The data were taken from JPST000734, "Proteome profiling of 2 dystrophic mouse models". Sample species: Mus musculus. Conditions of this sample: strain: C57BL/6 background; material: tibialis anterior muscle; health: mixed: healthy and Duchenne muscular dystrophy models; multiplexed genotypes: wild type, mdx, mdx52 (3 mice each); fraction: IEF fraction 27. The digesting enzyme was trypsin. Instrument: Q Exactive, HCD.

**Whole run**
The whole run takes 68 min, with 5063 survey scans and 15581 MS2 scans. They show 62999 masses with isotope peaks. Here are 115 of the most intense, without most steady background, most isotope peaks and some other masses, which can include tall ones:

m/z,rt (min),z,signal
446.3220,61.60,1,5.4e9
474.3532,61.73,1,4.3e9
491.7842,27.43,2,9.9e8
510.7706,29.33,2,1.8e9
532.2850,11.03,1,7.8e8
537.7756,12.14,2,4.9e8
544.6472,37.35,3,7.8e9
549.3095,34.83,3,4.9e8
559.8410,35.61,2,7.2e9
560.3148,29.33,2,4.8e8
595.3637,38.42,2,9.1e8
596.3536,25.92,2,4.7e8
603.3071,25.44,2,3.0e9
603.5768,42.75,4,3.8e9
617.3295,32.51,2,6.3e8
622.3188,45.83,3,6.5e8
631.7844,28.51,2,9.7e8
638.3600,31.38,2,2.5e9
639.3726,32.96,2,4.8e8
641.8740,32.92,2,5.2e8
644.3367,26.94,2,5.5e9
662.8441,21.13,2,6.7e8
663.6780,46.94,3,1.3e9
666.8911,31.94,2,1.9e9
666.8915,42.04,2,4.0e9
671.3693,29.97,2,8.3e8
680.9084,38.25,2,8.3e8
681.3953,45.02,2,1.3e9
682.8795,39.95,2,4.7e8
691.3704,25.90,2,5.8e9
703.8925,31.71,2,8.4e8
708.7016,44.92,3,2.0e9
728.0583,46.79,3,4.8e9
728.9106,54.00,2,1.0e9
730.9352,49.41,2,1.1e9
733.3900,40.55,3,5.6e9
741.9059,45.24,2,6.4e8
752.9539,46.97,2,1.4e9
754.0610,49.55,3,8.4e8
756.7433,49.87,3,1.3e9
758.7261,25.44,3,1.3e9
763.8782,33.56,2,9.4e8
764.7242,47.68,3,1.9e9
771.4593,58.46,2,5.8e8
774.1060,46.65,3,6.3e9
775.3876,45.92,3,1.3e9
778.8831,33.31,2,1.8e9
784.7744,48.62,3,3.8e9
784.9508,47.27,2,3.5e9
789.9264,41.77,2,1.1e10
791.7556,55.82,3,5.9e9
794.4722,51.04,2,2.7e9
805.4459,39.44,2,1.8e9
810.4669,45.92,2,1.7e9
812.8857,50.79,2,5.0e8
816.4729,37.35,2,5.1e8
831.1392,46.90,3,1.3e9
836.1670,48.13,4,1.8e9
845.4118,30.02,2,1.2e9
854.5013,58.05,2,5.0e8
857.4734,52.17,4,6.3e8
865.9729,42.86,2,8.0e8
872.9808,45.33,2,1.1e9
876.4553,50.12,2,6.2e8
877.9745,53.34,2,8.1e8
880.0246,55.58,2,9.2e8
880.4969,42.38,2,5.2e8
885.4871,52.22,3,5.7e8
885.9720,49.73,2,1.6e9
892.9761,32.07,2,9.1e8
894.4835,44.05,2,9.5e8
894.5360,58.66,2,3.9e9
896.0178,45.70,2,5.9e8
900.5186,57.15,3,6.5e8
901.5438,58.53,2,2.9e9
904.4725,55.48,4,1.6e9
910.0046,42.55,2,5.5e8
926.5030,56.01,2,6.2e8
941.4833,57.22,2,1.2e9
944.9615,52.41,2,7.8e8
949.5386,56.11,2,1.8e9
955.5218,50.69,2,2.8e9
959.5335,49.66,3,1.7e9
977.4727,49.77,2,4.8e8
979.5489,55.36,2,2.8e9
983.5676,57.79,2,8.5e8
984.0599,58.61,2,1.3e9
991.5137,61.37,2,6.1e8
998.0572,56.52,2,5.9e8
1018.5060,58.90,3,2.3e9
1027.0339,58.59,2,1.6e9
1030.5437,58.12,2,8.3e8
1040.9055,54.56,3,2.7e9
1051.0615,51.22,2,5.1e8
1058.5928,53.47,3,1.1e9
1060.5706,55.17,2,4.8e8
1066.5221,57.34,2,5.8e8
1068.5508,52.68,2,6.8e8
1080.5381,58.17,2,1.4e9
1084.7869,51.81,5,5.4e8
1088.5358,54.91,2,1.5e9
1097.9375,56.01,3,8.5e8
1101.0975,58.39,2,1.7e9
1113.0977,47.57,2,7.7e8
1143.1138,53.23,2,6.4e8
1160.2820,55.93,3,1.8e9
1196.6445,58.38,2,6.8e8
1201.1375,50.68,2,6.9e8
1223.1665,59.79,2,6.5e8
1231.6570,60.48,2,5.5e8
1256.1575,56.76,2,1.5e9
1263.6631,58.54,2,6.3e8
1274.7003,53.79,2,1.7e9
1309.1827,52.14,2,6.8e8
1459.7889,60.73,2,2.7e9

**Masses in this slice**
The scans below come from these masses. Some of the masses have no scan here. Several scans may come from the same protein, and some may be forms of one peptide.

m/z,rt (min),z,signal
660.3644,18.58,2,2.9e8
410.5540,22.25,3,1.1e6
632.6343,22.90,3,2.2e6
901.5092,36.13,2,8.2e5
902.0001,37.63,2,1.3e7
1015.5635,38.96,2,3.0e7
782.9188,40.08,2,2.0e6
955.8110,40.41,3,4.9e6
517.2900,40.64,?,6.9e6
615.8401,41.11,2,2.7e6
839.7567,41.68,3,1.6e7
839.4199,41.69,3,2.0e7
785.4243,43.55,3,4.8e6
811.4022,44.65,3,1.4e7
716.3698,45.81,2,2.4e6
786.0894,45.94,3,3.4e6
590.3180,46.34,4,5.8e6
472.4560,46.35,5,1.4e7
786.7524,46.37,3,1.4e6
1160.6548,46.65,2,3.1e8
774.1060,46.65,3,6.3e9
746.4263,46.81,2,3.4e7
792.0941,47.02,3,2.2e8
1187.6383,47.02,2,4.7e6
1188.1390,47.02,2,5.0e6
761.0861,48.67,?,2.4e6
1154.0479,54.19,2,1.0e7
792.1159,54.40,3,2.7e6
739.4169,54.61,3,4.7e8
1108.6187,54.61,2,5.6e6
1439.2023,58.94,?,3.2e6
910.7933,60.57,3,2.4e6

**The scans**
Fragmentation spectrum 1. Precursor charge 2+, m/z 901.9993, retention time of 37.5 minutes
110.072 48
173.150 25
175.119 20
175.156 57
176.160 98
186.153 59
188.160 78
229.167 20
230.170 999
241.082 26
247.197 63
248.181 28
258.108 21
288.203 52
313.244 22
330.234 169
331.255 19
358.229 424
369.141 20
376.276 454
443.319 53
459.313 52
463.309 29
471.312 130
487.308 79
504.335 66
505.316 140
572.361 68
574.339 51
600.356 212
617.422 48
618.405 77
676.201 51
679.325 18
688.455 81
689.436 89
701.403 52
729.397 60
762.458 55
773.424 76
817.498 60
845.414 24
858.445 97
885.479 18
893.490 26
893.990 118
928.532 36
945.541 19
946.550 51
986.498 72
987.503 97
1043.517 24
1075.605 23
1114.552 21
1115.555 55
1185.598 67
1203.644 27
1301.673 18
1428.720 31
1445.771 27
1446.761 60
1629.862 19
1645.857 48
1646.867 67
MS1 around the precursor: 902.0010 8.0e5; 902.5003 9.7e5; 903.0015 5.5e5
Fragment annotation: 230.170 (cleaved tag) | 258.108 (int EQ) | 330.234 (a1) | 358.229 (b1) | 376.276 (y1) | 443.319 (a2) | 471.312 (b2) | 487.308 (y2-H2O) | 505.316 (y2) | 572.361 (a3) | 600.356 (b3) | 618.405 (y3) | 689.436 (y4) | 701.403 (a4) | 729.397 (b4) | 817.498 (y5) | 858.445 (b5) | 893.490 (precursor-NH3 2+) | 928.532 (y6-NH3) | 986.498 (b6) | 1114.552 (b7) | 1185.598 (b8) | 1203.644 (y8) | 1445.771 (y10)
Best candidate: (+229.16)-QLEEEQQALQ(+0.98)K(+229.16) - 0.98

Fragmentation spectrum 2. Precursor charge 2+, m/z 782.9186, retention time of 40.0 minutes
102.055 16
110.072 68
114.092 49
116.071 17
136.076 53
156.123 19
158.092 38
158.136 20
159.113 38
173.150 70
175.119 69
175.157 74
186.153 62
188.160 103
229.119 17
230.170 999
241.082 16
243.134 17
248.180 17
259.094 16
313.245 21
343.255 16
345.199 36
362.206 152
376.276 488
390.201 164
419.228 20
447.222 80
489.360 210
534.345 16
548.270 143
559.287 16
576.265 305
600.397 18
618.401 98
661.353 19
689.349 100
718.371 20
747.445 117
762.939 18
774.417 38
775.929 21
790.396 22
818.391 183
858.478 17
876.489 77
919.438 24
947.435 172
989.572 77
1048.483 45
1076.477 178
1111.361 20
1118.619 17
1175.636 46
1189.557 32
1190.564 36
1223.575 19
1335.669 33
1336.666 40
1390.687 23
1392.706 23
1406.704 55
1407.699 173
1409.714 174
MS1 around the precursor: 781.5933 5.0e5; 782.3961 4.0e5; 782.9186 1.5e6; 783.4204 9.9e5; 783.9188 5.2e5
Fragment annotation: no assignments
Best candidate: no confident match

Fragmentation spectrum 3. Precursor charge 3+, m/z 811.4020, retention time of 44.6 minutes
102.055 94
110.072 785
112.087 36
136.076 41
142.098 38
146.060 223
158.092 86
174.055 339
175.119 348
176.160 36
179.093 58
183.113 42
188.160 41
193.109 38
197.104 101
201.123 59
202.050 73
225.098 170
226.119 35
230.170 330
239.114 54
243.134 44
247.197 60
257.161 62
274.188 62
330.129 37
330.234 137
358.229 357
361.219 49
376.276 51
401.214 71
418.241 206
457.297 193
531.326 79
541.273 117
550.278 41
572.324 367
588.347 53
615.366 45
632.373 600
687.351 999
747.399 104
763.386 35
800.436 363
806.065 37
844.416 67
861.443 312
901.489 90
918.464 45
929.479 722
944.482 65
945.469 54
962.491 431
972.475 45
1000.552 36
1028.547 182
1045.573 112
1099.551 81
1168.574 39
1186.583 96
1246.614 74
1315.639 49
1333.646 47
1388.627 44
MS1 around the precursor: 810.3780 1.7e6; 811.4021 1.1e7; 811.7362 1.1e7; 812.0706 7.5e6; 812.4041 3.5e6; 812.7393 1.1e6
Fragment annotation: 102.055 (imm. E) | 110.072 (imm. H) | 112.087 (imm. R-NH3) | 158.092 (y1-NH3) | 175.119 (y1) | 197.104 (int SH-CO) | 225.098 (int SH) | 230.170 (cleaved tag) | 239.114 (int HT) | 243.134 (int LE) | 257.161 (y2-NH3) | 274.188 (y2) | 330.129 (int VDD) | 330.234 (a1) | 358.229 (b1) | 361.219 (y3) | 401.214 (y4-NH3) | 418.241 (y4) | 457.297 (b2) | 531.326 (y5) | 541.273 (y10-H2O 2+) | 550.278 (y10 2+) | 572.324 (b3) | 632.373 (y6) | 687.351 (b4) | 747.399 (y7) | 800.436 (b5) | 844.416 (y8-NH3) | 861.443 (y8) | 901.489 (a6) | 929.479 (b6) | 944.482 (y9-H2O) | 945.469 (y9-NH3) | 962.491 (y9) | 1000.552 (a7) | 1028.547 (b7) | 1099.551 (y10) | 1168.574 (y11-H2O) | 1186.583 (y11) | 1246.614 (b8) | 1315.639 (b9-H2O) | 1333.646 (b9)
Best candidate: (+229.16)-QVDDLEVW(+31.99)SHTNDTIGSVR - 0.90

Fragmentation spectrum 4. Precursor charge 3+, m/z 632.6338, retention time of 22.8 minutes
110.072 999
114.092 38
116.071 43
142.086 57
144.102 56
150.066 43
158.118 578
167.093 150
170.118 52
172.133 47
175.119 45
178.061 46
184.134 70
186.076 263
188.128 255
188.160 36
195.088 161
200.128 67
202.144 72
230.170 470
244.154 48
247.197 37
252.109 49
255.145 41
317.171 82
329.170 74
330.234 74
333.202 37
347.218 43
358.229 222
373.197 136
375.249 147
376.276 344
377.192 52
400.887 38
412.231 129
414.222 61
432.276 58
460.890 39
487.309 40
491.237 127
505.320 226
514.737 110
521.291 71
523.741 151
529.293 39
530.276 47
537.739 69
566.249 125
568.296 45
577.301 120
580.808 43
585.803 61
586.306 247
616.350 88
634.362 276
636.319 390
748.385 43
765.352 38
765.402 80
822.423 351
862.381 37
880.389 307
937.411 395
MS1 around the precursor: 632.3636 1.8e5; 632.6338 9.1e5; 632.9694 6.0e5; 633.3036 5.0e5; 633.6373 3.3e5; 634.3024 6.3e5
Fragment annotation: 110.072 (imm. H) | 167.093 (int GH-CO) | 195.088 (int GH) | 230.170 (cleaved tag) | 244.154 (y2-H2O 2+) | 252.109 (int GHG) | 330.234 (a1) | 358.229 (b1) | 376.276 (y1) | 487.309 (y2-H2O) | 505.320 (y2) | 521.291 (b2) | 537.739 (b7 2+) | 566.249 (b8 2+) | 616.350 (y3-H2O) | 634.362 (y3) | 636.319 (b3) | 765.402 (y4) | 822.423 (y5) | 862.381 (b5-H2O) | 880.389 (b5) | 937.411 (b6)
Best candidate: (+229.16)-QYDEDGHGMEEK(+229.16) - 0.99

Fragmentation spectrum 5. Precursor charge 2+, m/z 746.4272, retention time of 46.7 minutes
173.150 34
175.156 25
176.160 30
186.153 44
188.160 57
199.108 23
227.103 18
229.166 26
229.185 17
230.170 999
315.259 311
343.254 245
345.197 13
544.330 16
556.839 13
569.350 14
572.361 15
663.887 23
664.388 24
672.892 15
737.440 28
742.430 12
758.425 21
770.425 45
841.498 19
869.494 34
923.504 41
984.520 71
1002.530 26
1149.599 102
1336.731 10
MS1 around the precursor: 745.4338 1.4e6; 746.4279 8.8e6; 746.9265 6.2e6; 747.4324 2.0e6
Fragment annotation: 230.170 (cleaved tag) | 315.259 (a1) | 343.254 (b1) | 544.330 (int GEK(+229.16)) | 556.839 (b6 2+) | 569.350 (b3) | 572.361 (int K(+229.16)VD) | 663.887 (b8 2+) | 664.388 (b8 2+ isotope) | 737.440 (y4) | 770.425 (int PEGEK(+229.16)) | 869.494 (int PEGEK(+229.16)V) | 923.504 (y6) | 1149.599 (y8)
Best candidate: (+229.16)-IPEGEK(+229.16)VDF - 0.99

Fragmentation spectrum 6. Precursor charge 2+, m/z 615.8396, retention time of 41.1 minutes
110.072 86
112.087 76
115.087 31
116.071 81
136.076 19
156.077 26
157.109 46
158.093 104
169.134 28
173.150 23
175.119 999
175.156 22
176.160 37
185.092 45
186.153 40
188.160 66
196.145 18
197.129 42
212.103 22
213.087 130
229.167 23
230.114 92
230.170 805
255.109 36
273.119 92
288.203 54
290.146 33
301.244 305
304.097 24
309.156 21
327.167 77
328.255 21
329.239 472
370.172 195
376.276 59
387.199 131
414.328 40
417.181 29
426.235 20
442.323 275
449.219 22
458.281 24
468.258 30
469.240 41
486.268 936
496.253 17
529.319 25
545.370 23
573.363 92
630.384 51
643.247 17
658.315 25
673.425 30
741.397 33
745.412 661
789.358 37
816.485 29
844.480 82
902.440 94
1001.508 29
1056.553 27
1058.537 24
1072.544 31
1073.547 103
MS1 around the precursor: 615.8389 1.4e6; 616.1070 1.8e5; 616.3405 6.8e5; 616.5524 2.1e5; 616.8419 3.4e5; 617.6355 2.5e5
Fragment annotation: 112.087 (imm. R-NH3) | 157.109 (y1-H2O) | 158.093 (y1-NH3) | 169.134 (int VP-CO) | 175.119 (y1) | 185.092 (int PD-CO) | 197.129 (int VP) | 213.087 (int PD) | 230.170 (cleaved tag) | 273.119 (y2-NH3) | 290.146 (y2) | 301.244 (a1) | 304.097 (int MGD) | 329.239 (b1) | 370.172 (y3-NH3) | 387.199 (y3) | 414.328 (a2) | 417.181 (int LMGD) | 442.323 (b2) | 468.258 (y4-H2O) | 469.240 (y4-NH3) | 486.268 (y4) | 545.370 (a3) | 573.363 (b3) | 630.384 (b4) | 658.315 (y6) | 745.412 (b5) | 789.358 (y7) | 816.485 (a6) | 844.480 (b6) | 902.440 (y8) | 1056.553 (b8)
Best candidate: (+229.16)-VLMGDVPDR - 0.99

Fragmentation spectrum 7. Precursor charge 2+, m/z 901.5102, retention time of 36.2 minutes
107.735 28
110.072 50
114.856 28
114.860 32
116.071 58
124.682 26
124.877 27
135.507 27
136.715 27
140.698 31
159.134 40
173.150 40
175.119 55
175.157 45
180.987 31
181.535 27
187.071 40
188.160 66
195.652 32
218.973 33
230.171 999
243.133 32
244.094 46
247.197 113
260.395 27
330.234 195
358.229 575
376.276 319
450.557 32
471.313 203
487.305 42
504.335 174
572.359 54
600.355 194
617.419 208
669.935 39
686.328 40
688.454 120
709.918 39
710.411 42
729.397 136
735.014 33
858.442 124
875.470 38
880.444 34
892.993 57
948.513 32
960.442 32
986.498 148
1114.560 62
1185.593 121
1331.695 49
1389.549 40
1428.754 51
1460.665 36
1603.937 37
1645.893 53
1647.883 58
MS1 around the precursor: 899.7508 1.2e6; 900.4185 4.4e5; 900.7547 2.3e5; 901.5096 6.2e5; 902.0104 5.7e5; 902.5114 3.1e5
Relative to scan 1, the neutral mass is about 0.98 Da lighter. Recurring here: scan 1's b2, b3, b4, b5, b6, b7, b8 and y1. Moved by the same mass: scan 1's y2 to 504.335, y3 to 617.419, y4 to 688.454.
Fragment annotation: 230.171 (cleaved tag) | 243.133 (int LE) | 330.234 (a1) | 358.229 (b1) | 376.276 (y1) | 471.313 (b2) | 487.305 (y2-NH3) | 504.335 (y2) | 572.359 (a3) | 600.355 (b3) | 617.419 (y3) | 688.454 (y4) | 729.397 (b4) | 858.442 (b5) | 892.993 (precursor-NH3 2+) | 986.498 (b6) | 1114.560 (b7) | 1185.593 (b8) | 1331.695 (y9)
Best candidate: (+229.16)-QLEEEQQALQK(+229.16) - 0.99

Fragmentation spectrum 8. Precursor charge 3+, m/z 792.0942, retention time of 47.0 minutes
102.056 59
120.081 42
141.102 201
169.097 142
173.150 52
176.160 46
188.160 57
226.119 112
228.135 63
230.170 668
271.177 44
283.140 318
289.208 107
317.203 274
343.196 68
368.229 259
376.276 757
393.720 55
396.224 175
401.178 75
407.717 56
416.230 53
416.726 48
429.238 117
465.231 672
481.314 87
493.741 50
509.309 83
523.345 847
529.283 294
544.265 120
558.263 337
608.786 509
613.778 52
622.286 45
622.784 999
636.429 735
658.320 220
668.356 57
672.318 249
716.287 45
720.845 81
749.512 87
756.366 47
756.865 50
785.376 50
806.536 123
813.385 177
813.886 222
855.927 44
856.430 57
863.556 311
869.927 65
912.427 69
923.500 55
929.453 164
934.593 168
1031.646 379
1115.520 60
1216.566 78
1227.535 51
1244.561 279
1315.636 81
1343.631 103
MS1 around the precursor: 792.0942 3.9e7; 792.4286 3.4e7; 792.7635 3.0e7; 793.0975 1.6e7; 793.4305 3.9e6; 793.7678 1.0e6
Fragment annotation: 102.056 (imm. E) | 120.081 (imm. F) | 141.102 (int PA-CO) | 169.097 (int PA) | 226.119 (int PAG) | 228.135 (int GGI) | 230.170 (cleaved tag) | 283.140 (int PAGG) | 289.208 (a1) | 317.203 (b1) | 343.196 (b4 2+) | 376.276 (y1) | 396.224 (int PAGGI) | 401.178 (int DRE) | 407.717 (b5 2+) | 465.231 (b6 2+) | 493.741 (b7 2+) | 509.309 (int PAGGIL) | 523.345 (y2) | 529.283 (b3) | 558.263 (b8 2+) | 613.778 (b9-H2O 2+) | 622.784 (b9 2+) | 636.429 (y3) | 668.356 (b4-NH3) | 672.318 (b10 2+) | 720.845 (b11 2+) | 749.512 (y4) | 756.366 (b12 2+) | 756.865 (b12 2+ isotope) | 806.536 (y5) | 813.385 (b14 2+) | 813.886 (b14 2+ isotope) | 863.556 (y6) | 869.927 (b15 2+) | 912.427 (b6-NH3) | 923.500 (y15 2+) | 929.453 (b6) | 934.593 (y7) | 1031.646 (y8) | 1115.520 (b8) | 1216.566 (a9) | 1227.535 (b9-NH3) | 1244.561 (b9) | 1315.636 (a10) | 1343.631 (b10)
Best candidate: (+229.16)-SPDREDGEEVPAGGILFK(+229.16) - 0.99

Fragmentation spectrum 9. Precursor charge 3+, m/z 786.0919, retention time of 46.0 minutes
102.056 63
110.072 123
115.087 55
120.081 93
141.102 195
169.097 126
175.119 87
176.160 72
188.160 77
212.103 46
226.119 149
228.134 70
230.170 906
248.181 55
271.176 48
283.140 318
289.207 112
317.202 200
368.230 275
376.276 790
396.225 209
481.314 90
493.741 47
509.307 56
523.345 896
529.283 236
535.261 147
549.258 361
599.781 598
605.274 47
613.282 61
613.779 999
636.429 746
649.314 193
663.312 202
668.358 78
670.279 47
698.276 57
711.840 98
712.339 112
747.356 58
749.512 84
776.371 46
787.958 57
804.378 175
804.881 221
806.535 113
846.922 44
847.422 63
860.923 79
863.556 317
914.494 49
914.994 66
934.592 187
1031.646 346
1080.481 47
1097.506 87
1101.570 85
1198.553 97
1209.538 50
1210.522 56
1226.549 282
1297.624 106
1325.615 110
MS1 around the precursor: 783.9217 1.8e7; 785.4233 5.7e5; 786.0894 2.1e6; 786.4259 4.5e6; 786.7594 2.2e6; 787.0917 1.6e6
Relative to scan 8, the neutral mass is about 18.01 Da lighter. Recurring here: that scan's y1, y2, y3, y4, y5, y6, y7 and y8. Shifted by that mass, divided by the ion's charge: scan 8's b8 to 1097.506, b8 2+ to 549.258, b9 to 1226.549, b9 2+ to 613.779, b10 to 1325.615.
Fragment annotation: 102.056 (imm. E) | 120.081 (imm. F) | 141.102 (int PA-CO) | 169.097 (int PA) | 226.119 (int PAG) | 228.134 (int GGI) | 230.170 (cleaved tag) | 283.140 (int PAGG) | 289.207 (a1) | 317.202 (b1) | 376.276 (y1) | 396.225 (int PAGGI) | 493.741 (b7 2+) | 509.307 (int PAGGIL) | 523.345 (y2) | 529.283 (b3) | 549.258 (b8 2+) | 613.779 (b9 2+) | 636.429 (y3) | 663.312 (b10 2+) | 668.358 (b4-NH3) | 670.279 (int PDREDG) | 711.840 (b11 2+) | 712.339 (b11 2+ isotope) | 747.356 (b12 2+) | 749.512 (y4) | 804.378 (b14 2+) | 804.881 (b14 2+ isotope) | 806.535 (y5) | 860.923 (b15 2+) | 863.556 (y6) | 914.494 (y15 2+) | 914.994 (y15 2+ isotope) | 934.592 (y7) | 1031.646 (y8) | 1080.481 (b8-NH3) | 1097.506 (b8) | 1198.553 (a9) | 1226.549 (b9) | 1297.624 (a10) | 1325.615 (b10)
Best candidate: (+229.16)-SPDREDGE(-18.01)EVPAGGILFK(+229.16) - 0.55 / (+229.16)-SPDRED(-18.01)GEEVPAGGILFK(+229.16) - 0.25
The fragments leave the site open.

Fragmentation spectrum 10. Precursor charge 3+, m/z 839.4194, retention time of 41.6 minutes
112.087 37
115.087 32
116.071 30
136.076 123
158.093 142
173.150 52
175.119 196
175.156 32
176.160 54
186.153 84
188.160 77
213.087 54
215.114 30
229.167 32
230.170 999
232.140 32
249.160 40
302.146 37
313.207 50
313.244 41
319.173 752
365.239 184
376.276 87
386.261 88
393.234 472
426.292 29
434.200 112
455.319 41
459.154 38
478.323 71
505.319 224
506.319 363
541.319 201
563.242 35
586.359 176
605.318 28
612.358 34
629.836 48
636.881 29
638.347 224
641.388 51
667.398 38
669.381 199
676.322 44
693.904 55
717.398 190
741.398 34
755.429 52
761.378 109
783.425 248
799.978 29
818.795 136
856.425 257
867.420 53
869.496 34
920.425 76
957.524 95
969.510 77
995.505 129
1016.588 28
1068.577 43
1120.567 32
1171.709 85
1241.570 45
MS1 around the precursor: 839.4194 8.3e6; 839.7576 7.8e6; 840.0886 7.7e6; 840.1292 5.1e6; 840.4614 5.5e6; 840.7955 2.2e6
Fragment annotation: 112.087 (imm. R-NH3) | 136.076 (imm. Y) | 158.093 (y1-NH3) | 175.119 (y1) | 213.087 (int PD) | 215.114 (y2-NH3) | 230.170 (cleaved tag) | 232.140 (y2) | 302.146 (y3-NH3) | 319.173 (y3) | 365.239 (a1) | 393.234 (b1) | 434.200 (y4) | 459.154 (int PDMD) | 478.323 (a2) | 506.319 (b2) | 563.242 (y5) | 629.836 (y9-NH3 2+) | 638.347 (y9 2+) | 641.388 (a3) | 669.381 (b3) | 676.322 (y6) | 755.429 (a4) | 761.378 (y11 2+) | 783.425 (b4) | 867.420 (y13 2+) | 995.505 (b6) | 1241.570 (b8)
Best candidate: (+229.16)-YLYNPDMDNQK(+229.16)LEDSGR - 0.99
Probable second peptide in the scan: (+229.16)-M(+15.99)LDAEDIVNTPK(+229.16)PDEK(+229.16) (3+), giving 376.276 (y1) | 505.319 (y2) | 605.318 (b3) | 717.398 (y4) | 920.425 (b6) | 1171.709 (y6)

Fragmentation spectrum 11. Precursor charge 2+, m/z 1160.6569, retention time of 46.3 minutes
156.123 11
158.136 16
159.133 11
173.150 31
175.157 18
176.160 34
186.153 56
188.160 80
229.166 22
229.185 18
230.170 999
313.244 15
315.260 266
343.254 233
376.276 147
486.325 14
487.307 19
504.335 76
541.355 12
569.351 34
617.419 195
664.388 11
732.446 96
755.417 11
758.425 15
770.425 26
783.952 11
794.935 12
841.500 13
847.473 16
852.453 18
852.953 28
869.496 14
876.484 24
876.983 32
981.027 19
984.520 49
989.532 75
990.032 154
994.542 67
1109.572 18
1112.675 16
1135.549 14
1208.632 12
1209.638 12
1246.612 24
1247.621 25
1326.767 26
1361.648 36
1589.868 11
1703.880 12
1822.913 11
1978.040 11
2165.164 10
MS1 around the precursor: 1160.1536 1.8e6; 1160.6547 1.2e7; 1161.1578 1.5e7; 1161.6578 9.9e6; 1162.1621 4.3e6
Relative to scan 5, the neutral mass is about 828.46 Da heavier. Recurring here: that scan's b1 and b3. Moved by the same mass: that scan's y8 to 1978.040 (y13 here).
Fragment annotation: 230.170 (cleaved tag) | 315.260 (a1) | 343.254 (b1) | 376.276 (y1) | 486.325 (y2-H2O) | 487.307 (y2-NH3) | 504.335 (y2) | 541.355 (a3) | 569.351 (b3) | 617.419 (y3) | 732.446 (y4) | 755.417 (b5) | 770.425 (int PEGEK(+229.16)) | 794.935 (b10 2+) | 847.473 (y5) | 852.453 (b11 2+) | 852.953 (b11 2+ isotope) | 869.496 (int PEGEK(+229.16)V) | 876.484 (y11 2+) | 876.983 (y11 2+ isotope) | 981.027 (y13-NH3 2+) | 989.532 (y13 2+) | 990.032 (y13 2+ isotope) | 994.542 (y6) | 1109.572 (y7) | 1112.675 (b6) | 1208.632 (y8) | 1209.638 (y8 isotope) | 1326.767 (b8) | 1703.880 (b11) | 1978.040 (y13)
Best candidate: (+229.16)-IPEGEK(+229.16)VDFDDIQK(+229.16) - 0.99

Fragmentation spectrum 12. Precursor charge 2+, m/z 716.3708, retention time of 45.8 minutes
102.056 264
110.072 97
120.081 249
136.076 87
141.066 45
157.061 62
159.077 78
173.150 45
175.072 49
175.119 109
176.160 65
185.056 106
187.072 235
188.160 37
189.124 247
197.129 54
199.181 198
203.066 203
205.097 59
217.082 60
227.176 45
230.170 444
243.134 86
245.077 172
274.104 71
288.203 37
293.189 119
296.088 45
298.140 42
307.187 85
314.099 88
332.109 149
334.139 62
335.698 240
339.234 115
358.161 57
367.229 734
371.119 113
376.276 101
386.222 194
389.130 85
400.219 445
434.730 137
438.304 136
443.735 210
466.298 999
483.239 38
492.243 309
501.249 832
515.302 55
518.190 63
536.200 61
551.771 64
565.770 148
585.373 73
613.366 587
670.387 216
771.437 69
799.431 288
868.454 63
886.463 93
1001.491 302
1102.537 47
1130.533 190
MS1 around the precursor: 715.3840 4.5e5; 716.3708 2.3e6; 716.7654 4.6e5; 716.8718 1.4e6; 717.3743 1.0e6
Fragment annotation: 102.056 (imm. E) | 110.072 (imm. H) | 120.081 (imm. F) | 159.077 (int GE-CO) | 175.072 (int SD-CO) | 185.056 (int SD-H2O) | 187.072 (int GE) | 189.124 (y2) | 199.181 (int LI-CO) | 203.066 (int SD) | 205.097 (int FG) | 217.082 (int ES) | 227.176 (int LI) | 230.170 (cleaved tag) | 243.134 (int EL) | 245.077 (int DE) | 274.104 (int GES) | 314.099 (int ESD-H2O) | 332.109 (int ESD) | 334.139 (int FGE) | 339.234 (a1) | 358.161 (int DEL) | 367.229 (b1) | 389.130 (int GESD) | 400.219 (b5 2+) | 434.730 (b6-H2O 2+) | 438.304 (a2) | 443.735 (b6 2+) | 466.298 (b2) | 492.243 (b7-H2O 2+) | 501.249 (b7 2+) | 565.770 (b8 2+) | 585.373 (a3) | 613.366 (b3) | 670.387 (b4) | 771.437 (a5) | 799.431 (b5) | 868.454 (b6-H2O) | 886.463 (b6) | 1001.491 (b7) | 1102.537 (a8) | 1130.533 (b8)
Best candidate: (+229.16)-HVFGESDELIG - 0.99

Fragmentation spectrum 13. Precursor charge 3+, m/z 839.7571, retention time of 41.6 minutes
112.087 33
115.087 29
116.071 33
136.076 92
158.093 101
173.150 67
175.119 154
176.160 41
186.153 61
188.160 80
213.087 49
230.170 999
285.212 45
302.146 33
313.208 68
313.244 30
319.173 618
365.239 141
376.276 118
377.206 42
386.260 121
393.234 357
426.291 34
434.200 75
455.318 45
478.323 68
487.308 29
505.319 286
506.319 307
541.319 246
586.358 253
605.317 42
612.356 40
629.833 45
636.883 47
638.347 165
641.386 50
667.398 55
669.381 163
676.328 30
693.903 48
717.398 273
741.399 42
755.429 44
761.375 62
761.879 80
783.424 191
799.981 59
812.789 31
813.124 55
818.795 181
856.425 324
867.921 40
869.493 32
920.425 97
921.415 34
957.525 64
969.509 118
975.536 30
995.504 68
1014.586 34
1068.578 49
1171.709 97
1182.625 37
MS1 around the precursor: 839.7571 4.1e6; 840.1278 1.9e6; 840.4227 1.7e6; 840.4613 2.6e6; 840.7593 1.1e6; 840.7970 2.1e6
Fragment annotation: 112.087 (imm. R-NH3) | 136.076 (imm. Y) | 158.093 (y1-NH3) | 175.119 (y1) | 230.170 (cleaved tag) | 302.146 (y3-NH3) | 319.173 (y3) | 365.239 (a1) | 393.234 (b1) | 434.200 (y4) | 478.323 (a2) | 506.319 (b2) | 629.833 (y9-NH3 2+) | 638.347 (y9 2+) | 641.386 (a3) | 669.381 (b3) | 676.328 (y6) | 755.429 (a4) | 761.375 (y11 2+) | 761.879 (y11 2+ isotope) | 783.424 (b4) | 995.504 (b6)
Best candidate: (+229.16)-YLYNPDMDNQK(+229.16)LEDSGR isolated at M+1 - 0.99

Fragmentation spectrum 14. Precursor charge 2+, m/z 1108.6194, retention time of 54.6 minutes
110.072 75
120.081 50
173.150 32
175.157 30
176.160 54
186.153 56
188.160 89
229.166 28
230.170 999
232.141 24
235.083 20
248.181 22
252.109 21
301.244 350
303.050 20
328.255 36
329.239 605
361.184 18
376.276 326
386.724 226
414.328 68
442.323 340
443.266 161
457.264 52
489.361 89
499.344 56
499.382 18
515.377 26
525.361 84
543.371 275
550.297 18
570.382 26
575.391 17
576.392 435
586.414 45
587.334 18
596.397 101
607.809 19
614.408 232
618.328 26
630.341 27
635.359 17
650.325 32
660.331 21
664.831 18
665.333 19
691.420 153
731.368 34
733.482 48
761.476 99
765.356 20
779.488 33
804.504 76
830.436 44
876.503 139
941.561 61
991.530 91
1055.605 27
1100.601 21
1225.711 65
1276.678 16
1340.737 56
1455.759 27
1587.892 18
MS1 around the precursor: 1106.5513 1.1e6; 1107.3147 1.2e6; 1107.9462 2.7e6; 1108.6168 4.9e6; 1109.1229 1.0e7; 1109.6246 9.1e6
Fragment annotation: 110.072 (imm. H) | 120.081 (imm. F) | 230.170 (cleaved tag) | 252.109 (int NH) | 301.244 (a1) | 329.239 (b1) | 376.276 (y1) | 414.328 (a2) | 442.323 (b2) | 489.361 (y2) | 515.377 (a3) | 525.361 (b3-H2O) | 543.371 (b3) | 576.392 (y3) | 586.414 (a4) | 596.397 (b4-H2O) | 614.408 (b4) | 691.420 (y4) | 733.482 (a5) | 761.476 (b5) | 804.504 (y5) | 876.503 (b6) | 941.561 (y6) | 991.530 (b7) | 1055.605 (y7) | 1225.711 (y9) | 1340.737 (y10) | 1455.759 (y11)
Best candidate: (+229.16)-VITAFN(+0.98)DGLNHLDSLK(+229.16) - 0.99

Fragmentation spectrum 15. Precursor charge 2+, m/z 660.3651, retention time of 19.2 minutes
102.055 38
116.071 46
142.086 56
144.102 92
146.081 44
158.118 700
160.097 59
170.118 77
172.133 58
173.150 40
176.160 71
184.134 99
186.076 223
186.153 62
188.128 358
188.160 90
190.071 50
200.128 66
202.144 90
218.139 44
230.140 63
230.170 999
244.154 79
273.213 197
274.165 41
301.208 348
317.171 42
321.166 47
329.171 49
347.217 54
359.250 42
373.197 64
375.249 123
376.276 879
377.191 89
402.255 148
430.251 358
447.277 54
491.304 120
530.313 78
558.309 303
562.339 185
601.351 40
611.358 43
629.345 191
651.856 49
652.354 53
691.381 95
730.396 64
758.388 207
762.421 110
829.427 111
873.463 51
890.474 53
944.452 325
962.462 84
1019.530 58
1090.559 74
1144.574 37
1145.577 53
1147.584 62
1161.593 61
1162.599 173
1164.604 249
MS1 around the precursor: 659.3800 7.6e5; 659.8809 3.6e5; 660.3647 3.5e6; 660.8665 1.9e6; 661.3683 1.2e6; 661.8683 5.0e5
Fragment annotation: 102.055 (imm. E) | 230.170 (cleaved tag) | 273.213 (a1) | 301.208 (b1) | 359.250 (y1-NH3) | 373.197 (y5-NH3 2+) | 376.276 (y1) | 402.255 (a2) | 430.251 (b2) | 491.304 (y2) | 530.313 (a3) | 558.309 (b3) | 562.339 (y3) | 601.351 (a4) | 629.345 (b4) | 651.856 (precursor-NH3 2+) | 652.354 (precursor-NH3 2+ isotope) | 691.381 (y4) | 730.396 (a5) | 758.388 (b5) | 762.421 (y5) | 829.427 (b6) | 890.474 (y6) | 944.452 (b7) | 1019.530 (y7)
Best candidate: (+229.16)-AEQAEADK(+229.16) - 0.99

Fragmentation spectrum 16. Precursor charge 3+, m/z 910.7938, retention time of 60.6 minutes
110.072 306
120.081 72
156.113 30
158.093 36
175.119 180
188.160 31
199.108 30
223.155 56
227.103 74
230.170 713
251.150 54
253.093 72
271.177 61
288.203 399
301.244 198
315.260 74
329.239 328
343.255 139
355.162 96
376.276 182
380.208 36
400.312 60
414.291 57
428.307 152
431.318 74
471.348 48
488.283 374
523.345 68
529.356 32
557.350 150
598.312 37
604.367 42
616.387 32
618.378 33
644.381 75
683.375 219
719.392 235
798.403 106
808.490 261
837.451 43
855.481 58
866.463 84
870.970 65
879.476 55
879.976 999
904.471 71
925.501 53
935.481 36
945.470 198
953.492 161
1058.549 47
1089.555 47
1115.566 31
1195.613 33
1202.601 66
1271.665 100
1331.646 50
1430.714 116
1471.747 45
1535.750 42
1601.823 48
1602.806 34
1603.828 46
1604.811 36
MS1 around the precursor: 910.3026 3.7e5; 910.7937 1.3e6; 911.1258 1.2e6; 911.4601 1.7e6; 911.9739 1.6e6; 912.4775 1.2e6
Fragment annotation: 110.072 (imm. H) | 120.081 (imm. F) | 230.170 (cleaved tag) | 315.260 (a1) | 343.255 (b1) | 355.162 (int PEQ) | 376.276 (y1) | 414.291 (b2) | 523.345 (y2) | 598.312 (y7 2+) | 604.367 (b3) | 683.375 (y3) | 719.392 (b4) | 798.403 (y4) | 866.463 (b5) | 925.501 (a6) | 935.481 (b6-H2O) | 945.470 (y5) | 953.492 (b6) | 1058.549 (y6) | 1195.613 (y7) | 1535.750 (b11)
Best candidate: (+229.16)-LAW(+3.99)DFSPEQLDHLFDC(+57.02)FK(+229.16) - 0.90

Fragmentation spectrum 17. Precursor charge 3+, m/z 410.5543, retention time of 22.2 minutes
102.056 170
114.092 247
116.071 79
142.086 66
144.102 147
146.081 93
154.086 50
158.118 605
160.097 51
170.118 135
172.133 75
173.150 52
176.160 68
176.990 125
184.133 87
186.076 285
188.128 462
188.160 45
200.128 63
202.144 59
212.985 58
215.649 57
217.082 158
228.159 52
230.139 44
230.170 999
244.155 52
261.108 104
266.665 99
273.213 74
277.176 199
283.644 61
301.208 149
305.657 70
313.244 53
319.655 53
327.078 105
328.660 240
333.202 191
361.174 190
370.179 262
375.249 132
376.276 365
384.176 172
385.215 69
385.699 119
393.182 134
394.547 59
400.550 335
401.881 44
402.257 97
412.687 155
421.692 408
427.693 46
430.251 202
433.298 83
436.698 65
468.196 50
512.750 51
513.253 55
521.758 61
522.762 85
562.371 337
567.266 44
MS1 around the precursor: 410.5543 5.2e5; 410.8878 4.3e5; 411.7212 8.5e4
Fragment annotation: 102.056 (imm. E) | 230.170 (cleaved tag) | 273.213 (a1) | 301.208 (b1) | 376.276 (y1) | 468.196 (b2) | 567.266 (b3)
Best candidate: (+229.16)-AEVAESK(+229.16), carrying a calcium ion in place of two protons (+37.947 Da) at an undetermined site - 0.35

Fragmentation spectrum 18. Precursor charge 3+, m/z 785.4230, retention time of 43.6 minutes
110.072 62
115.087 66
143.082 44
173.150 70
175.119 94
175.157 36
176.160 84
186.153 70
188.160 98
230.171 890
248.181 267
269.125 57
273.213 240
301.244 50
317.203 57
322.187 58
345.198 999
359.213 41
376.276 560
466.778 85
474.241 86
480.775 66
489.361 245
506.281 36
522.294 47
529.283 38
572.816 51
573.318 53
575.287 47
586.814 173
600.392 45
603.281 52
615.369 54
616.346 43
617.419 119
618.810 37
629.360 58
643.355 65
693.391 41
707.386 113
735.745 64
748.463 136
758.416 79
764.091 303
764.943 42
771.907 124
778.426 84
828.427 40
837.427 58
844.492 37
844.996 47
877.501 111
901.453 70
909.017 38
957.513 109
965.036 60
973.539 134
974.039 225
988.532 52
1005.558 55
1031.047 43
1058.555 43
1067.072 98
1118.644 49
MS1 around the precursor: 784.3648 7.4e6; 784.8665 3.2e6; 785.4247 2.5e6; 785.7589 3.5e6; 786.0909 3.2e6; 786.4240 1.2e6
Fragment annotation: 230.171 (cleaved tag) | 317.203 (a1) | 345.198 (b1) | 376.276 (y1) | 474.241 (b2) | 480.775 (b4 2+) | 489.361 (y2) | 575.287 (a3) | 600.392 (y3-NH3) | 603.281 (b3) | 617.419 (y3) | 618.810 (b6 2+) | 748.463 (y4) | 764.091 (precursor-CH4SO 3+) | 877.501 (y5) | 988.532 (y6-NH3) | 1005.558 (y6) | 1118.644 (y7)
Best candidate: (+229.16)-DEEK(+229.16)M(+15.99)ELQEMQLK(+229.16) - 0.99

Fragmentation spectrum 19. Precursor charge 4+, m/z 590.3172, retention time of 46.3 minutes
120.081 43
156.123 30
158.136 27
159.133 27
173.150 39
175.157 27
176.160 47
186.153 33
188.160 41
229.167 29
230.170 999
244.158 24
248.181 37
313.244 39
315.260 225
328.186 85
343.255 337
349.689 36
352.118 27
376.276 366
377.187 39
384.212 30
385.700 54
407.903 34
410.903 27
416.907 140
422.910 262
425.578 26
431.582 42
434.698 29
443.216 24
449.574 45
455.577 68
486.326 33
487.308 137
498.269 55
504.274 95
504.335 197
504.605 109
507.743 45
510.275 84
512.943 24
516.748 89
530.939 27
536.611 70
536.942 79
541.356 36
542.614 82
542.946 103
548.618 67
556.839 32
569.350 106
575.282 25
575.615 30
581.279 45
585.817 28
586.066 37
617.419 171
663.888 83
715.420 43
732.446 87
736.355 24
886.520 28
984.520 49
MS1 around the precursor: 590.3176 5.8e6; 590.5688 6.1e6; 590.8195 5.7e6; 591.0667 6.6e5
Relative to scan 11, this peptide measures about 37.94 Da heavier. The peaks in common include scan 11's b1, b3, y1, y2, y3 and y4.
Fragment annotation: 120.081 (imm. F) | 230.170 (cleaved tag) | 244.158 (y2-NH3 2+) | 315.260 (a1) | 343.255 (b1) | 376.276 (y1) | 434.698 (y5-NH3 2+) | 443.216 (y5 2+) | 486.326 (y2-H2O) | 487.308 (y2-NH3) | 504.335 (y2) | 507.743 (y6-H2O 2+) | 516.748 (y6 2+) | 541.356 (a3) | 556.839 (b6 2+) | 569.350 (b3) | 585.817 (precursor-H2O 4+) | 586.066 (precursor-NH3 4+) | 617.419 (y3) | 663.888 (b8 2+) | 715.420 (y4-NH3) | 732.446 (y4)
Best candidate: (+229.16)-IPEGEK(+229.16)VDFDDIQK(+229.16) with a calcium ion in place of two protons (+37.947 Da); the site is not settled - 0.90

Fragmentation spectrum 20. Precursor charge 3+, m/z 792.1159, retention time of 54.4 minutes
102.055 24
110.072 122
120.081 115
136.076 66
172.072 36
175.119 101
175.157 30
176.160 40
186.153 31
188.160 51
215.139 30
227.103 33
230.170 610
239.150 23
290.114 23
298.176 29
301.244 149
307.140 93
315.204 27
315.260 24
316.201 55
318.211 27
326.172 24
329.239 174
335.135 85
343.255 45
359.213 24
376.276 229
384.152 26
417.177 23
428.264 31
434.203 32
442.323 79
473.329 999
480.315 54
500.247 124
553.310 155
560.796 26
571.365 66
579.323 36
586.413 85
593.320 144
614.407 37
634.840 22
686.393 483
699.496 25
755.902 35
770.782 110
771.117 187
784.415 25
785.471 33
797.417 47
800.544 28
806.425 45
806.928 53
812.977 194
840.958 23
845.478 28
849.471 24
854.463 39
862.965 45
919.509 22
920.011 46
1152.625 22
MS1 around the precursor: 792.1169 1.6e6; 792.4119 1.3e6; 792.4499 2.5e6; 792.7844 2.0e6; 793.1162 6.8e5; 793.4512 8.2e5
Fragment annotation: 102.055 (imm. E) | 215.139 (int TL) | 230.170 (cleaved tag) | 301.244 (a1) | 329.239 (b1) | 376.276 (y1) | 442.323 (b2) | 473.329 (y2) | 500.247 (int EDVR) | 571.365 (b3) | 586.413 (y3) | 593.320 (b8 2+) | 686.393 (b4) | 699.496 (y4) | 770.782 (precursor-CH4SO 3+) | 771.117 (precursor-CH4SO 3+ isotope) | 800.544 (y5)
Best candidate: (+229.16)-VLEDVREDM(+15.99)LETLIPK(+229.16) - 0.99

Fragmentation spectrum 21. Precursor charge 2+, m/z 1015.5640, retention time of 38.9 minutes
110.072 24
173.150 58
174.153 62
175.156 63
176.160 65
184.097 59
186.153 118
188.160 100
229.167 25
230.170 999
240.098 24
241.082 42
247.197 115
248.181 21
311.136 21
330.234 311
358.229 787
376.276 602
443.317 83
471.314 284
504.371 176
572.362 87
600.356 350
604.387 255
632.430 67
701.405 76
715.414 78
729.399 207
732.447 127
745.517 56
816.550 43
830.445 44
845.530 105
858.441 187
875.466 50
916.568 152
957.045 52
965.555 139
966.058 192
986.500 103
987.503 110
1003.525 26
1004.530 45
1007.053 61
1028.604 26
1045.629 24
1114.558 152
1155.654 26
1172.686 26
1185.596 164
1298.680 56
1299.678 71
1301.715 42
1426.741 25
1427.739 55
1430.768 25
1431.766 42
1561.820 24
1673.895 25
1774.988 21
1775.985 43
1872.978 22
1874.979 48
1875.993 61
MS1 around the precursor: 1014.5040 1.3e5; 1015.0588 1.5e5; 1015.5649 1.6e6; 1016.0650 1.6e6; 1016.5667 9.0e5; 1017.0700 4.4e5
Compared with scan 7, the neutral mass is about 228.11 Da heavier. Recurring here: that scan's b2, b3, b4, b5, b6, b7, b8 and y1. Moved by the same mass: that scan's y2 to 732.447 (y3 here), y3 to 845.530 (y4 here), y4 to 916.568 (y5 here).
Fragment annotation: 230.170 (cleaved tag) | 330.234 (a1) | 358.229 (b1) | 376.276 (y1) | 443.317 (a2) | 471.314 (b2) | 572.362 (a3) | 600.356 (b3) | 604.387 (y2) | 701.405 (a4) | 715.414 (y3-NH3) | 729.399 (b4) | 732.447 (y3) | 830.445 (a5) | 845.530 (y4) | 858.441 (b5) | 916.568 (y5) | 986.500 (b6) | 987.503 (b6 isotope) | 1007.053 (precursor-NH3 2+) | 1114.558 (b7) | 1155.654 (y7-NH3) | 1172.686 (y7) | 1185.596 (b8) | 1298.680 (b9) | 1299.678 (b9 isotope) | 1426.741 (b10) | 1430.768 (y9) | 1431.766 (y9 isotope)
Best candidate: (+229.16)-QLEEEQQALQK(+100.02)K(+229.16) - 0.90

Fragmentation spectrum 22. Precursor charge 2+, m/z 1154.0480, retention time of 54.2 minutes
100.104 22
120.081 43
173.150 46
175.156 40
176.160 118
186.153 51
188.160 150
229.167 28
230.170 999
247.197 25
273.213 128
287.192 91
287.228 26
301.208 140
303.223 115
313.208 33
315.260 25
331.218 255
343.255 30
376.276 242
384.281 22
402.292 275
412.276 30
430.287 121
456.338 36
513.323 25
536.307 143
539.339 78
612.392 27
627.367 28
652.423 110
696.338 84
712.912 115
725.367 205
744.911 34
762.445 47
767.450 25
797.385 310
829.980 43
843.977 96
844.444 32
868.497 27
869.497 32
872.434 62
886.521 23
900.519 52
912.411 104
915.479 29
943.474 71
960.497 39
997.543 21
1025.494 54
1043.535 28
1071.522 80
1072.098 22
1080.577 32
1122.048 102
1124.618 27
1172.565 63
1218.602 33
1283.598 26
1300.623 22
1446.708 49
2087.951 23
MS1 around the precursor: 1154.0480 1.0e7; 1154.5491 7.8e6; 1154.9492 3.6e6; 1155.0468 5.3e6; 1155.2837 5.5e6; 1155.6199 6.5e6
Fragment annotation: 120.081 (imm. F) | 230.170 (cleaved tag) | 303.223 (a1) | 331.218 (b1) | 376.276 (y1) | 402.292 (a2) | 412.276 (b2-H2O) | 430.287 (b2) | 513.323 (b3-CH4SO) | 536.307 (y2) | 696.338 (y3) | 725.367 (b5-CH4SO) | 797.385 (y4) | 872.434 (b6-CH4SO) | 912.411 (y5) | 943.474 (b7-CH4SO) | 1025.494 (y6) | 1122.048 (precursor-CH4SO 2+) | 1172.565 (y7) | 1218.602 (b9-CH4SO) | 1283.598 (y8-NH3) | 1300.623 (y8) | 1446.708 (b11-CH4SO)
Best candidate: (+229.16)-TVM(+15.99)D(-18.01)DFAQFLDTC(+57.02)C(+57.02)K(+229.16) - 0.45 / (+229.16)-TVM(+15.99)DD(-18.01)FAQFLDTC(+57.02)C(+57.02)K(+229.16) - 0.45
The fragments leave the site open.

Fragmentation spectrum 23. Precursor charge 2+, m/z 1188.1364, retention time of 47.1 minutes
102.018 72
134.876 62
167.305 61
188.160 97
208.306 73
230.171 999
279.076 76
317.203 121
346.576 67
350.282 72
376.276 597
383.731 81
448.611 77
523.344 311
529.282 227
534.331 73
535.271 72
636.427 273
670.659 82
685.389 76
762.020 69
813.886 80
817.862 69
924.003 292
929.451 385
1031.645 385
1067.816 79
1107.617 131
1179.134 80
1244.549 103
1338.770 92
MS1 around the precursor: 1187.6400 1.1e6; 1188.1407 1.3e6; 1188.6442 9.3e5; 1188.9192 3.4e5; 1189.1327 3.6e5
Fragment annotation: 230.171 (cleaved tag) | 317.203 (b1) | 376.276 (y1) | 523.344 (y2) | 529.282 (b3) | 636.427 (y3) | 685.389 (b4) | 929.451 (b6) | 1031.645 (y8) | 1179.134 (precursor-NH3 2+) | 1244.549 (b9)
Best candidate: (+229.16)-SPDREDGEEVPAGGILFK(+229.16) isolated at M+1 - 0.99

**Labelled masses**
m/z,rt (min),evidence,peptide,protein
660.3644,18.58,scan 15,(+229.16)-AEQAEADK(+229.16),Tpm2 (or a close relative)
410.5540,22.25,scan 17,(+229.16)-AEVAESK(+229.16) with a calcium ion in place of two protons (+37.947 Da); the site is not settled (only a guess),"Tpm2, if the peptide is right"
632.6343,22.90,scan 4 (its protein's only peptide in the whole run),(+229.16)-QYDEDGHGMEEK(+229.16),Klc4 (rests on one peptide)
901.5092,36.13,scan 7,(+229.16)-QLEEEQQALQK(+229.16),Tpm2
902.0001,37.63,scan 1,(+229.16)-QLEEEQQALQ(+0.98)K(+229.16),Tpm2
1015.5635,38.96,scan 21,(+229.16)-QLEEEQQALQK(+100.02)K(+229.16),Tpm2
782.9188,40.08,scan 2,not assigned,-
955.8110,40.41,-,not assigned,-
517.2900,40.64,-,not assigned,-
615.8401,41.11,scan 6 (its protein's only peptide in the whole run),(+229.16)-VLMGDVPDR,Fam98c (rests on one peptide)
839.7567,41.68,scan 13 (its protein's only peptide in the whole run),(+229.16)-YLYNPDMDNQK(+229.16)LEDSGR isolated at M+1,Art3 (rests on one peptide)
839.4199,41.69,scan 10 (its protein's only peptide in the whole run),(+229.16)-YLYNPDMDNQK(+229.16)LEDSGR,Art3 (rests on one peptide)
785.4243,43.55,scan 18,(+229.16)-DEEK(+229.16)M(+15.99)ELQEMQLK(+229.16),Tpm2
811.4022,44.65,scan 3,(+229.16)-QVDDLEVW(+31.99)SHTNDTIGSVR,Usp9x
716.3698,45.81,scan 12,(+229.16)-HVFGESDELIG,Tpi1
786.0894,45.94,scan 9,(+229.16)-SPDREDGE(-18.01)EVPAGGILFK(+229.16) (site uncertain),Synm
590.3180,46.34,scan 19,(+229.16)-IPEGEK(+229.16)VDFDDIQK(+229.16) with a calcium ion in place of two protons (+37.947 Da) (unlocalised),Tnnt3
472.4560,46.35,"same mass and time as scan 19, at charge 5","(+229.16)-IPEGEK(+229.16)VDFDDIQK(+229.16) plus a calcium ion in place of two protons (+37.947 Da), site not determined",Tnnt3
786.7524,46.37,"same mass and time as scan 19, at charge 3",(+229.16)-IPEGEK(+229.16)VDFDDIQK(+229.16) with a calcium ion in place of two protons (+37.947 Da); the site is not settled,Tnnt3
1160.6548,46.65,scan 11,(+229.16)-IPEGEK(+229.16)VDFDDIQK(+229.16),Tnnt3
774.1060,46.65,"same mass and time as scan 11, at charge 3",(+229.16)-IPEGEK(+229.16)VDFDDIQK(+229.16),Tnnt3
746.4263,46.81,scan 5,(+229.16)-IPEGEK(+229.16)VDF,Tnnt3
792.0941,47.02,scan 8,(+229.16)-SPDREDGEEVPAGGILFK(+229.16),Synm
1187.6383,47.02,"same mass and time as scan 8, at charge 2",(+229.16)-SPDREDGEEVPAGGILFK(+229.16),Synm
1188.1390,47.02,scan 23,(+229.16)-SPDREDGEEVPAGGILFK(+229.16) isolated at M+1,Synm
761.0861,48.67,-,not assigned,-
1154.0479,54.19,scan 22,(+229.16)-TVM(+15.99)D(-18.01)DFAQFLDTC(+57.02)C(+57.02)K(+229.16) (site uncertain),Alb
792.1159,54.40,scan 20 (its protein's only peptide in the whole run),(+229.16)-VLEDVREDM(+15.99)LETLIPK(+229.16),Gpkow (rests on one peptide)
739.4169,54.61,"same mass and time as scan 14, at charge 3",(+229.16)-VITAFN(+0.98)DGLNHLDSLK(+229.16),Hbb-b1 (or a close relative)
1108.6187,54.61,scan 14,(+229.16)-VITAFN(+0.98)DGLNHLDSLK(+229.16),Hbb-b1 (or a close relative)
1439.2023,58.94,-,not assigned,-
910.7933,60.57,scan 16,(+229.16)-LAW(+3.99)DFSPEQLDHLFDC(+57.02)FK(+229.16),Usp9x

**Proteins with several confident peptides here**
- Scans 1, 7, 15, 18 and 21: 4 peptides of Tropomyosin beta chain (Tpm2, P58774). These scans cover residues 22-29, 38-49 and 137-149 of its 284 residues. 1 of the peptides could also come from a close relative. Scan 17 may belong here too.
- Scans 3 and 16: 2 peptides of Ubiquitin carboxyl-terminal hydrolase 9X (Usp9x, P70398). These scans cover residues 456-473 and 898-916 of its 2559 residues.
- Scans 5, 11 and 19: 2 peptides of Troponin T, fast skeletal muscle (Tnnt3, Q9QZ47). These scans cover residues 62-75 of its 272 residues.